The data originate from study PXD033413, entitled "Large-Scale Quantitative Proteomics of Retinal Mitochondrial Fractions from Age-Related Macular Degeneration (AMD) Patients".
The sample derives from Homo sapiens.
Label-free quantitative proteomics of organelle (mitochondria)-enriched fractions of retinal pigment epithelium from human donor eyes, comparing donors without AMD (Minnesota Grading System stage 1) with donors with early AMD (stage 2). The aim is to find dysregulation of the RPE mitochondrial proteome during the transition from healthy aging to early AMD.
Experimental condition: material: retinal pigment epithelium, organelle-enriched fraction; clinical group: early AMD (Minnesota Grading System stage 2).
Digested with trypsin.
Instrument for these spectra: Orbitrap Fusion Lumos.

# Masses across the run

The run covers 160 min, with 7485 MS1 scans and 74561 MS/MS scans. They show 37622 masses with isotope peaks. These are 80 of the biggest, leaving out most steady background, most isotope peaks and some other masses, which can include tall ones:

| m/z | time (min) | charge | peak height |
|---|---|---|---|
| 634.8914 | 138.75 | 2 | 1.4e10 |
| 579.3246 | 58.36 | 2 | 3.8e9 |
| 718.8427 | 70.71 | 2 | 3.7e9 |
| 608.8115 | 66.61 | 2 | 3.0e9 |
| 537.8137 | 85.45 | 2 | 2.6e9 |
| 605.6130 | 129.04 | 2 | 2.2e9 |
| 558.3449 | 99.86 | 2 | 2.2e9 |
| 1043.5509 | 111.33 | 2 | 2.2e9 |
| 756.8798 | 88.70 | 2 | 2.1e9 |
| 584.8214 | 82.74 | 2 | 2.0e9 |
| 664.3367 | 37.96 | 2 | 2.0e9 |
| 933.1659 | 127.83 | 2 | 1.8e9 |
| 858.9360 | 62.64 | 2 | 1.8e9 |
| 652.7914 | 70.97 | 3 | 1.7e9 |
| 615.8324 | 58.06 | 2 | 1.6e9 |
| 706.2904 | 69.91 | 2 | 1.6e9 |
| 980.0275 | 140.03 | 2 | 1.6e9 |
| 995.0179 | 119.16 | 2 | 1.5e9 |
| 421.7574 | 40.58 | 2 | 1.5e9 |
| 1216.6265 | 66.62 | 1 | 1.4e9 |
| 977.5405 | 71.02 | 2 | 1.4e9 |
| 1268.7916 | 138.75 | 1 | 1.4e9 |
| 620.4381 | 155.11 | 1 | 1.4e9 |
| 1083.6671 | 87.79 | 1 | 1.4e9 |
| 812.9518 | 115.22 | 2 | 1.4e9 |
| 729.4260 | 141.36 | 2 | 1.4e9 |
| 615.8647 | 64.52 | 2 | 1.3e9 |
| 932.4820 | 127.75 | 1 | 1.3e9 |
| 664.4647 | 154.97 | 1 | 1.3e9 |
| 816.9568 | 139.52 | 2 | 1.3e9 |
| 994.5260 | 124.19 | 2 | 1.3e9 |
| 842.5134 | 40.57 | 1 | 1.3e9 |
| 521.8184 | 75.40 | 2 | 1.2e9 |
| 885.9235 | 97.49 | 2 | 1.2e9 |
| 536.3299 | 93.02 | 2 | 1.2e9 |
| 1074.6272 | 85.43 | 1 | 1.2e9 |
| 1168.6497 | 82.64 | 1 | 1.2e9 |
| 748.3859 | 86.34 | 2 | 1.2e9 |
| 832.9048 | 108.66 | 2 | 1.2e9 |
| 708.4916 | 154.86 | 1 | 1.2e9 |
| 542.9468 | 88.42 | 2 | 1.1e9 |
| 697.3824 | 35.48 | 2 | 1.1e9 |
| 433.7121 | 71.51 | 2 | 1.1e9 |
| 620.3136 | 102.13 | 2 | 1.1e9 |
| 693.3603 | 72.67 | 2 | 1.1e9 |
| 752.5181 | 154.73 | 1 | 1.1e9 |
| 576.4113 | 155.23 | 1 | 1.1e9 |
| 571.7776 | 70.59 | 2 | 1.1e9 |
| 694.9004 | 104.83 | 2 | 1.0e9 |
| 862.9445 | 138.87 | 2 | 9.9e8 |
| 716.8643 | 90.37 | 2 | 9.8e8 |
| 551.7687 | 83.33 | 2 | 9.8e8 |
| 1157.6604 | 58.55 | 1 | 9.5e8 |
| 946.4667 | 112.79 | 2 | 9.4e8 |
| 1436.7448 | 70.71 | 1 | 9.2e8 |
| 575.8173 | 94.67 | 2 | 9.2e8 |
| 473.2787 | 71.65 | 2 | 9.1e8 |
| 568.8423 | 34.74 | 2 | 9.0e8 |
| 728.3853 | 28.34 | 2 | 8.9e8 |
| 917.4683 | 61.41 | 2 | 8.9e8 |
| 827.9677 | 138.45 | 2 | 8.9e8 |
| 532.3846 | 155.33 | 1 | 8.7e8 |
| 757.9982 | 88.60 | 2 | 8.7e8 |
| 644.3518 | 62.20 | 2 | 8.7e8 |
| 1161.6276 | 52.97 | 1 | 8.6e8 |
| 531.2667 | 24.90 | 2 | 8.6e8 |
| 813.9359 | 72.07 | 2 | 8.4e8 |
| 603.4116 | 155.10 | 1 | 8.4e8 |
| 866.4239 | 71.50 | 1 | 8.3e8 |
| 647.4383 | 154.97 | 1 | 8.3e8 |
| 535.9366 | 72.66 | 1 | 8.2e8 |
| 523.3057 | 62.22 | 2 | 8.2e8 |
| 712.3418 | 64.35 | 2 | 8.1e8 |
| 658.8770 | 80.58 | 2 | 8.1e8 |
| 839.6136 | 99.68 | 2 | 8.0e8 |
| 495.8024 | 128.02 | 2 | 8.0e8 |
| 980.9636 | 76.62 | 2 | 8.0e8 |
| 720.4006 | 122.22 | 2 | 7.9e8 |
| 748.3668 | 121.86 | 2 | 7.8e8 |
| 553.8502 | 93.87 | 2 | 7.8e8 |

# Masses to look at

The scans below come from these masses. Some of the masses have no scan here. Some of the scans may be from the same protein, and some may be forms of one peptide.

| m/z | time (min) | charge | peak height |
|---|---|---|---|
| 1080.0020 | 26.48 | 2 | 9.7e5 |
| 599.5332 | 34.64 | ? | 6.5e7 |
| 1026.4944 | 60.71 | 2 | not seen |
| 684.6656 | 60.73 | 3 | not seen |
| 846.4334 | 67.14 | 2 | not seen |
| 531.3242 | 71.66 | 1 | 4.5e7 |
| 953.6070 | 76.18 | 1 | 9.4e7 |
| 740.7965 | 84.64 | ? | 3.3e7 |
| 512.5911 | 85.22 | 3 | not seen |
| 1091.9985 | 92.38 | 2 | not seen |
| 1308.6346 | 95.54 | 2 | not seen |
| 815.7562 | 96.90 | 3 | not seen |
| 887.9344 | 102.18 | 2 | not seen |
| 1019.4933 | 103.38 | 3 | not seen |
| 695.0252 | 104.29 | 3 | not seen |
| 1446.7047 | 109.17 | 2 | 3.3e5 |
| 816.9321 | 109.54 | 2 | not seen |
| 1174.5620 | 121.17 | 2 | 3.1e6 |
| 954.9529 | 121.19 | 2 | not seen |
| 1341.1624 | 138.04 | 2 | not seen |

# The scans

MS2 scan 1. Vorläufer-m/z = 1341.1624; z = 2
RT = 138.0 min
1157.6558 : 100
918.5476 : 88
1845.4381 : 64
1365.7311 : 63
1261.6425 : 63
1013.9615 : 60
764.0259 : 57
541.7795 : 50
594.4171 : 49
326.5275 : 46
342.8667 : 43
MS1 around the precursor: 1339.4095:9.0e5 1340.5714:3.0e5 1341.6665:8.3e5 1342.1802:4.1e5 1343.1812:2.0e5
Explained peaks: 918.5476 y8, 1157.6558 y11 +PAA
Best candidate: FPSSLTSSLC[Carbamidomethyl]TDNNPAAFLVNQAVK, low
Protein: Tectonic-1 (TCTN1, Q2MV58), if the peptide is right

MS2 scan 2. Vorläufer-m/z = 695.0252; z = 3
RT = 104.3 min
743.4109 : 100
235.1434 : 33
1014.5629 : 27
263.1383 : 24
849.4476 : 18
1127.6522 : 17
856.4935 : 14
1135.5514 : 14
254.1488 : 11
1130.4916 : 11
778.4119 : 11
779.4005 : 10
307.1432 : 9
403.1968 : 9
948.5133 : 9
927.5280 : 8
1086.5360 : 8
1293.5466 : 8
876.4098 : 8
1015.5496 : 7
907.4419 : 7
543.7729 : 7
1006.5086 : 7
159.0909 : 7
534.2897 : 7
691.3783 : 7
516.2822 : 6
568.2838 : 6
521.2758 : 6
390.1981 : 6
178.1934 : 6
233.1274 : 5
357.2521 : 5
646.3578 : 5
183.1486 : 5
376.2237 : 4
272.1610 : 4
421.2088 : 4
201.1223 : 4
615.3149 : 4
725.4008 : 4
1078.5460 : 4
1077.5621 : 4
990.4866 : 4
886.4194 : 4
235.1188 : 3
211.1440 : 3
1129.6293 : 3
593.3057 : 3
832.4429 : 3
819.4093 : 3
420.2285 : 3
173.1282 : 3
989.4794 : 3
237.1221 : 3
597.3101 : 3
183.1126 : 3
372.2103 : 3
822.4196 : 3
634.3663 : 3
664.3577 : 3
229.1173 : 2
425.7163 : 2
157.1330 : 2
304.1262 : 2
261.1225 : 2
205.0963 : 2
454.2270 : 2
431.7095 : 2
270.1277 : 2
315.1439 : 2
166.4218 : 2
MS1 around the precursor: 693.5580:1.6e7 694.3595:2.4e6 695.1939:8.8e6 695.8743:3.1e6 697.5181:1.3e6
Explained peaks: 307.1432 y2 +C[Carbamidomethyl]K, 420.2285 y3 +L, 521.2758 y4 +T, 634.3663 y5 +L, 691.3783 y6 +G, 778.4119 y7 +S, 849.4476 y8 +A, 948.5133 y9 +V, 1077.5621 y10 +E, 315.1439 b2 +WQ, 664.3577 b5 +VHL, 390.1981 b6^2 +D, 907.4419 b7 +Q, 454.2270 b7^2, 1006.5086 b8 +V, 1135.5514 b9 +E, 568.2838 b9^2, 403.1968 y3-NH3, 989.4794 b8-NH3, 254.1488 internal-GLT-H2O, 272.1610 internal-GLT, 159.0909 immonium W, 990.4866 b8-NH3+i
Best candidate: WQVHLDQVEVASGLTLC[Carbamidomethyl]K, very high
Protein: Cathepsin D (CTSD, P07339)

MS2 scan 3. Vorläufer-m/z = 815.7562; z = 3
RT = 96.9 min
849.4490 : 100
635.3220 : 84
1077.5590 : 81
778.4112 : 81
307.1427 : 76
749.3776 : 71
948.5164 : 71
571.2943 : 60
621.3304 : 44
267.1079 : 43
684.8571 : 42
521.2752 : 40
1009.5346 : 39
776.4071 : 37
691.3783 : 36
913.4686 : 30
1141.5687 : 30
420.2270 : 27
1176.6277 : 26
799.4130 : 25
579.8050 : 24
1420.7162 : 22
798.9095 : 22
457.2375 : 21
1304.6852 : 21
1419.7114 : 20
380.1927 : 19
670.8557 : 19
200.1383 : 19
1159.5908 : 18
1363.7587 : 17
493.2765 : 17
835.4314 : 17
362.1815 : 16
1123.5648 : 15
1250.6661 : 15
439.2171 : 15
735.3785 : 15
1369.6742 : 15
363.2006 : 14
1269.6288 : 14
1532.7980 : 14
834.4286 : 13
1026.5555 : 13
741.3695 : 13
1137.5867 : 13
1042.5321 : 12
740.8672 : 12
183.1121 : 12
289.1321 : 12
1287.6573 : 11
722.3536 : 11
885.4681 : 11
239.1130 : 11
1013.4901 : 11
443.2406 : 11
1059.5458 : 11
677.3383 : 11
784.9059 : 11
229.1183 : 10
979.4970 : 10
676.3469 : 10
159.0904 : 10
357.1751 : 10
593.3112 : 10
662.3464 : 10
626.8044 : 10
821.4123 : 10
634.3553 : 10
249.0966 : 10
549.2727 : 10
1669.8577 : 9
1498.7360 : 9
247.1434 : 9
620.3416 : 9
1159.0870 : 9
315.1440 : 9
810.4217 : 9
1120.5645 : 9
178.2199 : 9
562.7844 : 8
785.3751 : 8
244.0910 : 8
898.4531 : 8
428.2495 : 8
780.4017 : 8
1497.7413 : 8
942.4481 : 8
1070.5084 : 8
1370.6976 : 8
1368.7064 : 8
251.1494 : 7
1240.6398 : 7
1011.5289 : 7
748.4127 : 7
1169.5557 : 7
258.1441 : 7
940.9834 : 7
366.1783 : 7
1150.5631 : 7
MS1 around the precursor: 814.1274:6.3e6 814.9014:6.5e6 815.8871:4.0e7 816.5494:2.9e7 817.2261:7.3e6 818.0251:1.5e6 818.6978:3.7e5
Against scan 2, the neutral mass is about 362.19 Da heavier. The peaks in common include scan 2's y3, y4, y5, y6, y7, y8, y9 and y10. Shifted by that mass, divided by the ion's charge: that scan's b2 to 677.3383 (b5 here), b5 to 1026.5555 (b8 here), b6^2 to 571.2943 (b9^2 here), b7 to 1269.6288 (b10 here), b7^2 to 635.3220 (b10^2 here).
Explained peaks: 307.1427 y2 +C[Carbamidomethyl]K, 420.2270 y3 +L, 521.2752 y4 +T, 634.3553 y5 +L, 691.3783 y6 +G, 778.4112 y7 +S, 849.4490 y8 +A, 948.5164 y9 +V, 1077.5590 y10 +E, 1176.6277 y11 +V, 1304.6852 y12 +Q, 1419.7114 y13 +D, 1532.7980 y14 +L, 1669.8577 y15 +H, 835.4314 y15^2, 1123.5648 y19^2, 1159.0870 y20^2 +A, 200.1383 b2 +KA, 363.2006 b3 +Y, 677.3383 b5 +WQ, 776.4071 b6 +V, 913.4686 b7 +H, 457.2375 b7^2, 1026.5555 b8 +L, 1141.5687 b9 +D, 571.2943 b9^2, 1269.6288 b10 +Q, 635.3220 b10^2, 1368.7064 b11 +V, 684.8571 b11^2, 1497.7413 b12 +E, 749.3776 b12^2, 798.9095 b13^2 +V, 834.4286 b14^2 +A, 289.1321 y2-H2O, 1059.5458 y10-H2O, 1159.5908 y11-NH3, 579.8050 y11-H2O^2, 1287.6573 y12-NH3, 1150.5631 y20-NH3^2, 183.1121 b2-NH3, 380.1927 b6-NH3^2, 562.7844 b9-NH3^2, 626.8044 b10-NH3^2, 676.3469 b11-NH3^2, 740.8672 b12-NH3^2, 748.4127 a6, 885.4681 a7, 229.1183 internal-LD, 244.0910 internal-DQ, 251.1494 internal-HL, 258.1441 internal-VAS, 315.1440 internal-WQ, 357.1751 internal-LDQ, 366.1783 internal-HLD, 159.0904 immonium W, 741.3695 b12-NH3^2+i, 799.4130 b13^2+i, 1420.7162 y13+i, 1498.7360 b12+i
Best candidate: KAYWQVHLDQVEVASGLTLC[Carbamidomethyl]K, very high
Protein: Cathepsin D (CTSD, P07339)
Likely co-fragmented peptide: HELLQPFNVLYEK (2+, m/z 815.43): 267.1079 b2, 439.2171 y3, 493.2765 b4, 621.3304 b5, 979.4970 b8, 1009.5346 y8, 1137.5867 y9, 1363.7587 y11

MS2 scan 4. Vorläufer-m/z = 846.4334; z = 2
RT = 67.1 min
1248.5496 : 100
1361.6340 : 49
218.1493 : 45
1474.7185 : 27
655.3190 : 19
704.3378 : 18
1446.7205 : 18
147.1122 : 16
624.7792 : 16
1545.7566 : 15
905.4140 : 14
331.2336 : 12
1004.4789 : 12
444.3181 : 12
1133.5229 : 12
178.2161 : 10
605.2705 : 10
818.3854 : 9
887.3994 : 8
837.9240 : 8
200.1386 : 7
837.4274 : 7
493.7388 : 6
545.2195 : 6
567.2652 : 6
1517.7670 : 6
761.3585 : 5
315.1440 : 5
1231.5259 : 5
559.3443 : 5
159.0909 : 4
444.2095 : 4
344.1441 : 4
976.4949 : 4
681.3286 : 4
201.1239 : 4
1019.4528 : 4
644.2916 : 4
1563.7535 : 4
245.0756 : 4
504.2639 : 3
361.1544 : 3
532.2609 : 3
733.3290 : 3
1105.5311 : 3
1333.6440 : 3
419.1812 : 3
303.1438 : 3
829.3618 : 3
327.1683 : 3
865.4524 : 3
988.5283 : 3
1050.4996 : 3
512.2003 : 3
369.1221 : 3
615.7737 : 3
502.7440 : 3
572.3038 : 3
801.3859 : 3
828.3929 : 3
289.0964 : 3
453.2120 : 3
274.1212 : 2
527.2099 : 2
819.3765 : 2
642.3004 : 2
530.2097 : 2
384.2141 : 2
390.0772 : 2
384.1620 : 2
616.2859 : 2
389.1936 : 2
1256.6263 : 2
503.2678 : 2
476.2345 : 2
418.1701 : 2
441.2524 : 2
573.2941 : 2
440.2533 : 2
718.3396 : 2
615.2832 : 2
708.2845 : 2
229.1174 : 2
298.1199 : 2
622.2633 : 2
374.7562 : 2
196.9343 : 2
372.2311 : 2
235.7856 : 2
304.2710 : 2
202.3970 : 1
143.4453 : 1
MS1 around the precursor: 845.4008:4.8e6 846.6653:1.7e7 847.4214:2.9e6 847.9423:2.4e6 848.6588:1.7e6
Explained peaks: 147.1122 y1 +K, 218.1493 y2 +A, 331.2336 y3 +I, 444.3181 y4 +L, 559.3443 y5 +D, 988.5283 y10, 389.1936 b3 +RTM, 605.2705 b5 +SE, 704.3378 b6 +V, 761.3585 b7 +G, 818.3854 b8 +G, 905.4140 b9 +S, 453.2120 b9^2, 1004.4789 b10 +V, 502.7440 b10^2, 1133.5229 b11 +E, 567.2652 b11^2, 1248.5496 b12 +D, 624.7792 b12^2, 1361.6340 b13 +L, 1474.7185 b14 +I, 1545.7566 b15 +A, 200.1386 y2-H2O, 201.1239 y2-NH3, 887.3994 b9-H2O, 444.2095 b9-H2O^2, 493.7388 b10-H2O^2, 1231.5259 b12-NH3, 615.7737 b12-H2O^2, 1105.5311 a11, 1333.6440 a13, 1446.7205 a14, 1517.7670 a15, 837.4274 parent-H2O^2, 837.9240 parent-NH3^2, 229.1174 internal-EV, 245.0756 internal-ED, 344.1441 internal-VED
Best candidate: RTMSEVGGSVEDLIAK, very high
Protein: Cathepsin D (CTSD, P07339)

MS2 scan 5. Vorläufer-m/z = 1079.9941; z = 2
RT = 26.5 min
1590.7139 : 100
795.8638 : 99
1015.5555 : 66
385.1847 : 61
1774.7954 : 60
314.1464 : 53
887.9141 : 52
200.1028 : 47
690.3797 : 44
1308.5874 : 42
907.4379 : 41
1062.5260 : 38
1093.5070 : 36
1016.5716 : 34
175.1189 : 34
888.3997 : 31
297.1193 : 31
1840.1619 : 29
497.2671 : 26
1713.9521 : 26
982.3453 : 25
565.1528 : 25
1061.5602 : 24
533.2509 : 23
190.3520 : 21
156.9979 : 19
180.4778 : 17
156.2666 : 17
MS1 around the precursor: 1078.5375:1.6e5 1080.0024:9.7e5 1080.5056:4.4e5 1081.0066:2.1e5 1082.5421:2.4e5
Explained peaks: 533.2509 y4, 907.4379 y8, 1093.5070 y10 +AD, 1308.5874 y12 +SQ, 1590.7139 y15 +PGQ, 795.8638 y15^2, 1774.7954 y17 +PS, 887.9141 y17^2, 200.1028 b2 +AQ, 314.1464 b3 +N, 385.1847 b4 +A, 297.1193 b3-NH3
Best candidate: AQNAPSPGQSQADSSSLEQEK, high
Protein: Myotubularin-related protein 5 (SBF1, O95248)

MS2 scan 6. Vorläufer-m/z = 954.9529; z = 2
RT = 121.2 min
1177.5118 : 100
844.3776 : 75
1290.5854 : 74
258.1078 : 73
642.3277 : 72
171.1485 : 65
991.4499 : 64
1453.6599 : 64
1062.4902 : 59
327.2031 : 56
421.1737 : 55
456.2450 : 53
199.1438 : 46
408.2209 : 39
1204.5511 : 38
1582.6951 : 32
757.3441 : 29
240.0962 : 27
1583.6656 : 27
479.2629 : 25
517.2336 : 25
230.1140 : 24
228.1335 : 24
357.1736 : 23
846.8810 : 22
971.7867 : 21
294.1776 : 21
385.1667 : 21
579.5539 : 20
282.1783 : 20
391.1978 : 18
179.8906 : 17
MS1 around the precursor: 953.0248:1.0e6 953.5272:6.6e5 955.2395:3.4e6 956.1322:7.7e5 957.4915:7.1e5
Explained peaks: 294.1776 y2 +FK, 408.2209 y3 +N, 479.2629 y4 +A, 642.3277 y5 +Y, 757.3441 y6 +D, 844.3776 y7 +S, 991.4499 y8 +F, 1062.4902 y9 +A, 1177.5118 y10 +D, 1290.5854 y11 +I, 1453.6599 y12 +Y, 1582.6951 y13 +E, 199.1438 b2 +VV, 327.2031 b3 +Q, 456.2450 b4 +E, 391.1978 y3-NH3, 846.8810 y14-H2O^2, 171.1485 a2, 228.1335 internal-VQ, 230.1140 internal-QE-CO, 240.0962 internal-QE-H2O, 258.1078 internal-QE, 357.1736 internal-VQE, 421.1737 internal-QEY
Best candidate: VVQEYIDAFSDYANFK, very high
Protein: Receptor-type tyrosine-protein phosphatase alpha (PTPRA, P18433)

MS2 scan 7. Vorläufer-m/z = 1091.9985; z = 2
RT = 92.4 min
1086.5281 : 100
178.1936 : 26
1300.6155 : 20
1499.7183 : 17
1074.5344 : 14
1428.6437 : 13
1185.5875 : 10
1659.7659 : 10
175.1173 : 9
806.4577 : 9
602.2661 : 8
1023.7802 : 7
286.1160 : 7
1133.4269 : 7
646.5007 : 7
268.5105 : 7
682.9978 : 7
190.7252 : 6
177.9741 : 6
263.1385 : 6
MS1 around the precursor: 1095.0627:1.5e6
Explained peaks: 175.1173 y1 +R, 1086.5281 y9, 1185.5875 y10 +V, 1300.6155 y11 +D, 1499.7183 y13 +AQ, 1659.7659 y14 +C[Carbamidomethyl], 263.1385 b2 +VY
Best candidate: VYNFC[Carbamidomethyl]AQDVPSAQQWVDR, high
Protein: Myotubularin-related protein 5 (SBF1, O95248)

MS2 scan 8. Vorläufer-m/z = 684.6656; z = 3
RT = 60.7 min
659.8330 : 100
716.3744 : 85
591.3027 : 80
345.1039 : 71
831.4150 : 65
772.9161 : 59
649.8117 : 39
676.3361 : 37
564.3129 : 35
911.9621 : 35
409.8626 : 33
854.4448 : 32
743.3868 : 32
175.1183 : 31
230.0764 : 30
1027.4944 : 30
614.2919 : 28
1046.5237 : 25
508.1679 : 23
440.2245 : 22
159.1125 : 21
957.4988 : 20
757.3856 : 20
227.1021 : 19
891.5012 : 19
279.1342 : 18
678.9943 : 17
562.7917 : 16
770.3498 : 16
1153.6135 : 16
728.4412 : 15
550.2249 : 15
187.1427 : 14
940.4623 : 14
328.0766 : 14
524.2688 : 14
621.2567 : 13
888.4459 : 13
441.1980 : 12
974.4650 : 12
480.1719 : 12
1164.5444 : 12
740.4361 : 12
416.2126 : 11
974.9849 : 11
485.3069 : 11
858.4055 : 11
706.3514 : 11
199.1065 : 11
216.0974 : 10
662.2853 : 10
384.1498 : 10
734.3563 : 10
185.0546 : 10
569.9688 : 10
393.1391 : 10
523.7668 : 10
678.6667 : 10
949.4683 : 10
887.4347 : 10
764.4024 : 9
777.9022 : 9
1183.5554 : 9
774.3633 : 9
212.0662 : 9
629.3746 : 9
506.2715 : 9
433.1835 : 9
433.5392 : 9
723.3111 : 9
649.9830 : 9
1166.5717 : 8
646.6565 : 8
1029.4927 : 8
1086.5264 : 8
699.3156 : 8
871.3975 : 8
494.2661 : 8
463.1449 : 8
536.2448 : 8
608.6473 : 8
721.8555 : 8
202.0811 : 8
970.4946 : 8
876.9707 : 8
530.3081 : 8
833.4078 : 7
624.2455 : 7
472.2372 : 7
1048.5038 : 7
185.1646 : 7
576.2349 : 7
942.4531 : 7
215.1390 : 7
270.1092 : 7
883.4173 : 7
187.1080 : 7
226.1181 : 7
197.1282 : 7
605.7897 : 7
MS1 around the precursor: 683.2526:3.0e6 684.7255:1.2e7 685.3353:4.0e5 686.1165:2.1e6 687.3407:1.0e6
Explained peaks: 175.1183 y1 +R, 506.2715 y4 +PSF, 831.4150 y7 +PPM, 416.2126 y7^2, 494.2661 y8^2 +R, 562.7917 y9^2 +H, 591.3027 y10^2 +G, 659.8330 y11^2 +H, 716.3744 y12^2 +L, 772.9161 y13^2 +L, 854.4448 y14^2 +Y, 569.9688 y14^3, 911.9621 y15^2 +D, 230.0764 b2 +DN, 345.1039 b3 +D, 508.1679 b4 +Y, 621.2567 b5 +L, 871.3975 b7 +LH, 970.4946 y8-NH3, 764.4024 y13-NH3^2, 212.0662 b2-H2O, 328.0766 b3-NH3, 202.0811 a2, 480.1719 a4, 678.6667 parent-H2O^3, 678.9943 parent-NH3^3, 393.1391 internal-NDY
Best candidate: DNDYLLHGHRPPMPSFR, very high
Protein: Adiponectin receptor protein 1 (ADIPOR1, Q96A54)

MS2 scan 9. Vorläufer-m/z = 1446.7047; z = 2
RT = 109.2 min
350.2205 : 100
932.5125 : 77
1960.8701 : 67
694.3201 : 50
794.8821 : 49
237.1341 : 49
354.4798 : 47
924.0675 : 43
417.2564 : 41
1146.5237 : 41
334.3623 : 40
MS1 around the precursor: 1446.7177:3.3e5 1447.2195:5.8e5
Explained peaks: 1960.8701 y17, 237.1341 b2 +VH, 350.2205 b3 +L, 932.5125 b9
Best candidate: VHLTPVEGVPDSDYINASFINGYQEK, low
Protein: Receptor-type tyrosine-protein phosphatase alpha (PTPRA, P18433), if the peptide is right

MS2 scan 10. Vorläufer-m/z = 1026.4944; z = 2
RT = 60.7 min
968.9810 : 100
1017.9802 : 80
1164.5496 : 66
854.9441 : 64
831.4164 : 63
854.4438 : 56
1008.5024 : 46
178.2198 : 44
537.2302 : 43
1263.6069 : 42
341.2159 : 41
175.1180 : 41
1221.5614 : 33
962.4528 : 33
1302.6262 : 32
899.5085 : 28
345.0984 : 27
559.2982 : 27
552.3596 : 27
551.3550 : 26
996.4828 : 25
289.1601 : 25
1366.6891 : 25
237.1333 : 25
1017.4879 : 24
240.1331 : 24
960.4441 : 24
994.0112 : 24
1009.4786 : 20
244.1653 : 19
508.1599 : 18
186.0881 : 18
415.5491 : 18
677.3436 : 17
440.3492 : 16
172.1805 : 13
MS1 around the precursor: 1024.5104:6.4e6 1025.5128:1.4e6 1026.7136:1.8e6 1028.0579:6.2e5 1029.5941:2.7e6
Same neutral mass as scan 8, at another charge and at about the same time. Shared peaks include that scan's b3, b4, y1, y7 and y14^2.
Explained peaks: 175.1180 y1 +R, 831.4164 y7, 854.4438 y14^2, 968.9810 y16^2 +ND, 345.0984 b3 +DND, 508.1599 b4 +Y, 1221.5614 b10, 1164.5496 y10-NH3, 1017.4879 parent-H2O^2, 1017.9802 parent-NH3^2, 854.9441 y14^2+i
Best candidate: DNDYLLHGHRPPMPSFR, high
Protein: Adiponectin receptor protein 1 (ADIPOR1, Q96A54)

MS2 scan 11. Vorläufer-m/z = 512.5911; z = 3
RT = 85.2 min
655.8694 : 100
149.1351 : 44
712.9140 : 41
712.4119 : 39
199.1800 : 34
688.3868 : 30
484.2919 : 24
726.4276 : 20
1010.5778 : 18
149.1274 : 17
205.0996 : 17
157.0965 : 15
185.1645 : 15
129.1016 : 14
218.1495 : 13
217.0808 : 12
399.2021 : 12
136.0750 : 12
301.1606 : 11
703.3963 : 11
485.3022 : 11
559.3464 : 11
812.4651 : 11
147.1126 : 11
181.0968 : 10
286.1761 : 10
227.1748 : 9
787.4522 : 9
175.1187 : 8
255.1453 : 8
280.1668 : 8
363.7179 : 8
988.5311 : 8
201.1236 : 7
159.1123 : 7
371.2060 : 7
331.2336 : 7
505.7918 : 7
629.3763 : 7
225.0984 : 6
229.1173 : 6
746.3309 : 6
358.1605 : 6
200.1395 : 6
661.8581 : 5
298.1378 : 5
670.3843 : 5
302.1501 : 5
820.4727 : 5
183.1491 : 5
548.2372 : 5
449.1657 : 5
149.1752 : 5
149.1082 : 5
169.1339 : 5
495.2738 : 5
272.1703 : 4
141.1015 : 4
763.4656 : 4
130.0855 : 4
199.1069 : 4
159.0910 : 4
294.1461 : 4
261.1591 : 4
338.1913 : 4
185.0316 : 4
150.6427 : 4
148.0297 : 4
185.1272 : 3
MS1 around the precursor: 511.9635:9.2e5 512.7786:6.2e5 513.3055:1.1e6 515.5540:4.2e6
Against scan 4, this peptide measures about 156.10 Da lighter. The peaks in common include that scan's y1, y2, y3, y5 and y10. Moved by the same mass: scan 4's b5 to 449.1657 (b4 here), b6 to 548.2372 (b5 here).
Explained peaks: 147.1126 y1 +K, 218.1495 y2 +A, 331.2336 y3 +I, 559.3464 y5 +DL, 688.3868 y6 +E, 787.4522 y7 +V, 988.5311 y10 +GGS, 449.1657 b4, 548.2372 b5 +V, 129.1016 y1-H2O, 130.0855 y1-NH3, 200.1395 y2-H2O, 201.1236 y2-NH3, 205.0996 a2
Best candidate: TMSEVGGSVEDLIAK, very high
Protein: Cathepsin D (CTSD, P07339)

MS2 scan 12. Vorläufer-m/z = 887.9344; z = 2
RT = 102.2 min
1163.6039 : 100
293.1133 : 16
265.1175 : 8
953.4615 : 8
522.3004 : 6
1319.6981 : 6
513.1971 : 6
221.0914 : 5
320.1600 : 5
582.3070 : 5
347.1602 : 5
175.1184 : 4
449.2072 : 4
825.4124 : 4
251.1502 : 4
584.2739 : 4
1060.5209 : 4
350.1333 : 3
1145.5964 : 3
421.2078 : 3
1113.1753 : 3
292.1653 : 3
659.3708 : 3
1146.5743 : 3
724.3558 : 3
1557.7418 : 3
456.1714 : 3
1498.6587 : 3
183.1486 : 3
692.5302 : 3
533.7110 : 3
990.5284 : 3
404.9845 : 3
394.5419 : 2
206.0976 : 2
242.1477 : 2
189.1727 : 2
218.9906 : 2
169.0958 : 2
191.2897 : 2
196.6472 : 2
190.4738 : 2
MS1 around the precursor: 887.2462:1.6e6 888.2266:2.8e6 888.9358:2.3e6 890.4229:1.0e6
Explained peaks: 175.1184 y1 +R, 522.3004 y4 +SFL, 724.3558 y6 +SD, 825.4124 y7 +T, 953.4615 y8 +Q, 1163.6039 y10 +PL, 582.3070 y10^2, 1319.6981 y12 +GV, 293.1133 b2 +YE, 456.1714 b3 +Y, 513.1971 b4 +G, 1145.5964 y10-H2O, 1146.5743 y10-NH3, 265.1175 a2, 221.0914 internal-YG, 242.1477 internal-LQ, 320.1600 internal-YGV, 350.1333 internal-EYG
Best candidate: YEYGVPLQTSDSFLR, very high
Protein: Tectonic-1 (TCTN1, Q2MV58)

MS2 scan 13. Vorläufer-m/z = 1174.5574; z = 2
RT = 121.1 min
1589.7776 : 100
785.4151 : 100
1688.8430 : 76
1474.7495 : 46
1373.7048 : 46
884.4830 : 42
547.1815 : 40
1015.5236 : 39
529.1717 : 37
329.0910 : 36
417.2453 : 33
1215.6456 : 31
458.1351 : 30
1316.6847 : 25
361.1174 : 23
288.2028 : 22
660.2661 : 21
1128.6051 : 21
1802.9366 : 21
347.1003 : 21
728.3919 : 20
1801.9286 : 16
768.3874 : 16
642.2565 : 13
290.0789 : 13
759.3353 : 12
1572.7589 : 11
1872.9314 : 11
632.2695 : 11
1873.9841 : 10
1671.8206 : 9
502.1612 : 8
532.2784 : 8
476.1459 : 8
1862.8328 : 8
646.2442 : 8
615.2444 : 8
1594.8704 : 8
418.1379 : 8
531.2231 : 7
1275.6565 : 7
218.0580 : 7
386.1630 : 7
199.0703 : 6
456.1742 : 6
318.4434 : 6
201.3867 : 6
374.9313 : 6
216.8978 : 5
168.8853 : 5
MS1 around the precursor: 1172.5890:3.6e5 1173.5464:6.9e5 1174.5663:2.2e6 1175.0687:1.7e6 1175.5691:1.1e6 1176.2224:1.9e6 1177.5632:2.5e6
Explained peaks: 288.2028 y2 +VR[Methyl], 417.2453 y3 +E, 532.2784 y4 +D, 728.3919 y6 +PV, 785.4151 y7 +G, 884.4830 y8 +V, 1015.5236 y9 +M, 1128.6051 y10 +L, 1215.6456 y11 +S, 1316.6847 y12 +T, 1373.7048 y13 +G, 1474.7495 y14 +T, 1589.7776 y15 +D, 1688.8430 y16 +V, 1801.9286 y17 +I, 347.1003 b3 +EGC[Carbamidomethyl], 476.1459 b4 +E, 547.1815 b5 +A, 660.2661 b6 +I, 759.3353 b7 +V, 768.3874 y7-NH3, 1572.7589 y15-NH3, 1671.8206 y16-NH3, 329.0910 b3-H2O, 458.1351 b4-H2O, 529.1717 b5-H2O, 642.2565 b6-H2O, 632.2695 a6, 218.0580 internal-GC[Carbamidomethyl], 290.0789 internal-C[Carbamidomethyl]E, 361.1174 internal-C[Carbamidomethyl]EA, 418.1379 internal-GC[Carbamidomethyl]EA, 1802.9366 y17+i
Best candidate: EGC[Carbamidomethyl]EAIVDTGTSLMVGPVDEVR[Methyl], moderate; EGC[Carbamidomethyl]EAIVDTGTSLMVGPVDE[Methyl]VR, very low
Protein: Cathepsin D (CTSD, P07339)

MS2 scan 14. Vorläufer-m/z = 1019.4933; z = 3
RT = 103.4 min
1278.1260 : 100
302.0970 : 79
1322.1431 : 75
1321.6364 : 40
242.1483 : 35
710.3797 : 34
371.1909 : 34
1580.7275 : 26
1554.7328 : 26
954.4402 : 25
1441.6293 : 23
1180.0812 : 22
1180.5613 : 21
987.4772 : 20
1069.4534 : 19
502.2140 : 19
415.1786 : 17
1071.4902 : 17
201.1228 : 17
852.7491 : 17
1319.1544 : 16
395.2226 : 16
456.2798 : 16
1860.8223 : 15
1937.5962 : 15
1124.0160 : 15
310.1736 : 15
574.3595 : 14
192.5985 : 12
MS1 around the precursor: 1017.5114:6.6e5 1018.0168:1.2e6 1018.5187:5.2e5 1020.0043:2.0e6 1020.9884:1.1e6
Explained peaks: 710.3797 y6, 954.4402 y8 +ED, 987.4772 y16^2, 1180.0812 y20^2, 1278.1260 y22^2 +PV, 1321.6364 y23^2 +S, 302.0970 b3 +DAD, 415.1786 b4 +L, 502.2140 b5 +S, 1180.5613 y10-NH3, 201.1228 internal-LS, 1322.1431 y23^2+i
Best candidate: DADLSPVNASIIKENYEKDEDFLSSTR, high
Protein: Multiple PDZ domain protein (MPDZ, O75970)

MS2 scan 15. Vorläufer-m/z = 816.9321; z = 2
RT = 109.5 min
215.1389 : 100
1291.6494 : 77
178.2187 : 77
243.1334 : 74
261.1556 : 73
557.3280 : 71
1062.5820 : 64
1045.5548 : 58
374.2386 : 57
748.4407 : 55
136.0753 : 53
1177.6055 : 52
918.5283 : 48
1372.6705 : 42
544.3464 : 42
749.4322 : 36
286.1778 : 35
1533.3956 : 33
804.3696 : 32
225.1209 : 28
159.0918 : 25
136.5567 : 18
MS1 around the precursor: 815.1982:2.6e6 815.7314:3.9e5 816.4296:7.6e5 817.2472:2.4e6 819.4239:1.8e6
Explained peaks: 261.1556 y3 +GGK, 374.2386 y4 +I, 544.3464 y6 +GI, 748.4407 y8 +GF, 918.5283 y10 +GL, 1062.5820 y12 +GS, 1177.6055 y13 +D, 1291.6494 y14 +N, 243.1334 b2 +EL, 1045.5548 y12-NH3, 225.1209 b2-H2O, 215.1389 a2
Best candidate: ELVNDGSGLGFGIIGGK, very high
Protein: Multiple PDZ domain protein (MPDZ, O75970)

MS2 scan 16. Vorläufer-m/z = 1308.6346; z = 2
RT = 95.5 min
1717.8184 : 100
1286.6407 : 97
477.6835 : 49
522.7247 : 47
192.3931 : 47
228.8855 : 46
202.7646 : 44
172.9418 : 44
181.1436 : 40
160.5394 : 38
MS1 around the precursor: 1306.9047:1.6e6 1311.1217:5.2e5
Explained peaks: 1286.6407 y11, 1717.8184 y15
Best candidate: GVTQEVDGLSQTDGTLTYFDKVDK, low
Protein: Phospholipid-transporting ATPase IG (ATP11C, Q8NB49), if the peptide is right

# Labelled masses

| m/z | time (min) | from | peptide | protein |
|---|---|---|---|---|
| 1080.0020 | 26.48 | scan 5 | AQNAPSPGQSQADSSSLEQEK | SBF1 |
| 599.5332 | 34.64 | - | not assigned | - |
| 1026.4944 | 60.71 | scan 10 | DNDYLLHGHRPPMPSFR | ADIPOR1 |
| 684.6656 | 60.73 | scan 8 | DNDYLLHGHRPPMPSFR | ADIPOR1 |
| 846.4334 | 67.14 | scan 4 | RTMSEVGGSVEDLIAK | CTSD |
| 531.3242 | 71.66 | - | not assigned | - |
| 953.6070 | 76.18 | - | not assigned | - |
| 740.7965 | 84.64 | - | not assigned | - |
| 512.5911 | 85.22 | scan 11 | TMSEVGGSVEDLIAK | CTSD |
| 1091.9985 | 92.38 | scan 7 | VYNFC[Carbamidomethyl]AQDVPSAQQWVDR | SBF1 |
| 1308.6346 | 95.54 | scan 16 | GVTQEVDGLSQTDGTLTYFDKVDK (uncertain) | ATP11C, if the peptide is right |
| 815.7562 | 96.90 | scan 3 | KAYWQVHLDQVEVASGLTLC[Carbamidomethyl]K | CTSD |
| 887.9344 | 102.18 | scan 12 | YEYGVPLQTSDSFLR | TCTN1 |
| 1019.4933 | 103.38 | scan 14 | DADLSPVNASIIKENYEKDEDFLSSTR | MPDZ |
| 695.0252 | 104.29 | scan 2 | WQVHLDQVEVASGLTLC[Carbamidomethyl]K | CTSD |
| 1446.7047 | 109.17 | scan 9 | VHLTPVEGVPDSDYINASFINGYQEK (uncertain) | PTPRA, if the peptide is right |
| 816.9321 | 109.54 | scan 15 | ELVNDGSGLGFGIIGGK | MPDZ |
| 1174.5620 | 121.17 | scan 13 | EGC[Carbamidomethyl]EAIVDTGTSLMVGPVDEVR[Methyl] (site uncertain) | CTSD |
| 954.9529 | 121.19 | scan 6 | VVQEYIDAFSDYANFK | PTPRA |
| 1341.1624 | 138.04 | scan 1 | FPSSLTSSLC[Carbamidomethyl]TDNNPAAFLVNQAVK (uncertain) | TCTN1, if the peptide is right |

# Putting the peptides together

- Scans 2, 3, 4, 11 and 13: 5 peptides of Cathepsin D (CTSD, P07339). These scans cover residues 34-49 and 267-309 of its 412 residues.
- Scans 5 and 7: 2 peptides of Myotubularin-related protein 5 (SBF1, O95248). These scans cover residues 1224-1244 and 1843-1860 of its 1868 residues.
- Scans 14 and 15: 2 peptides of Multiple PDZ domain protein (MPDZ, O75970). These scans cover residues 259-275 and 479-505 of its 2070 residues.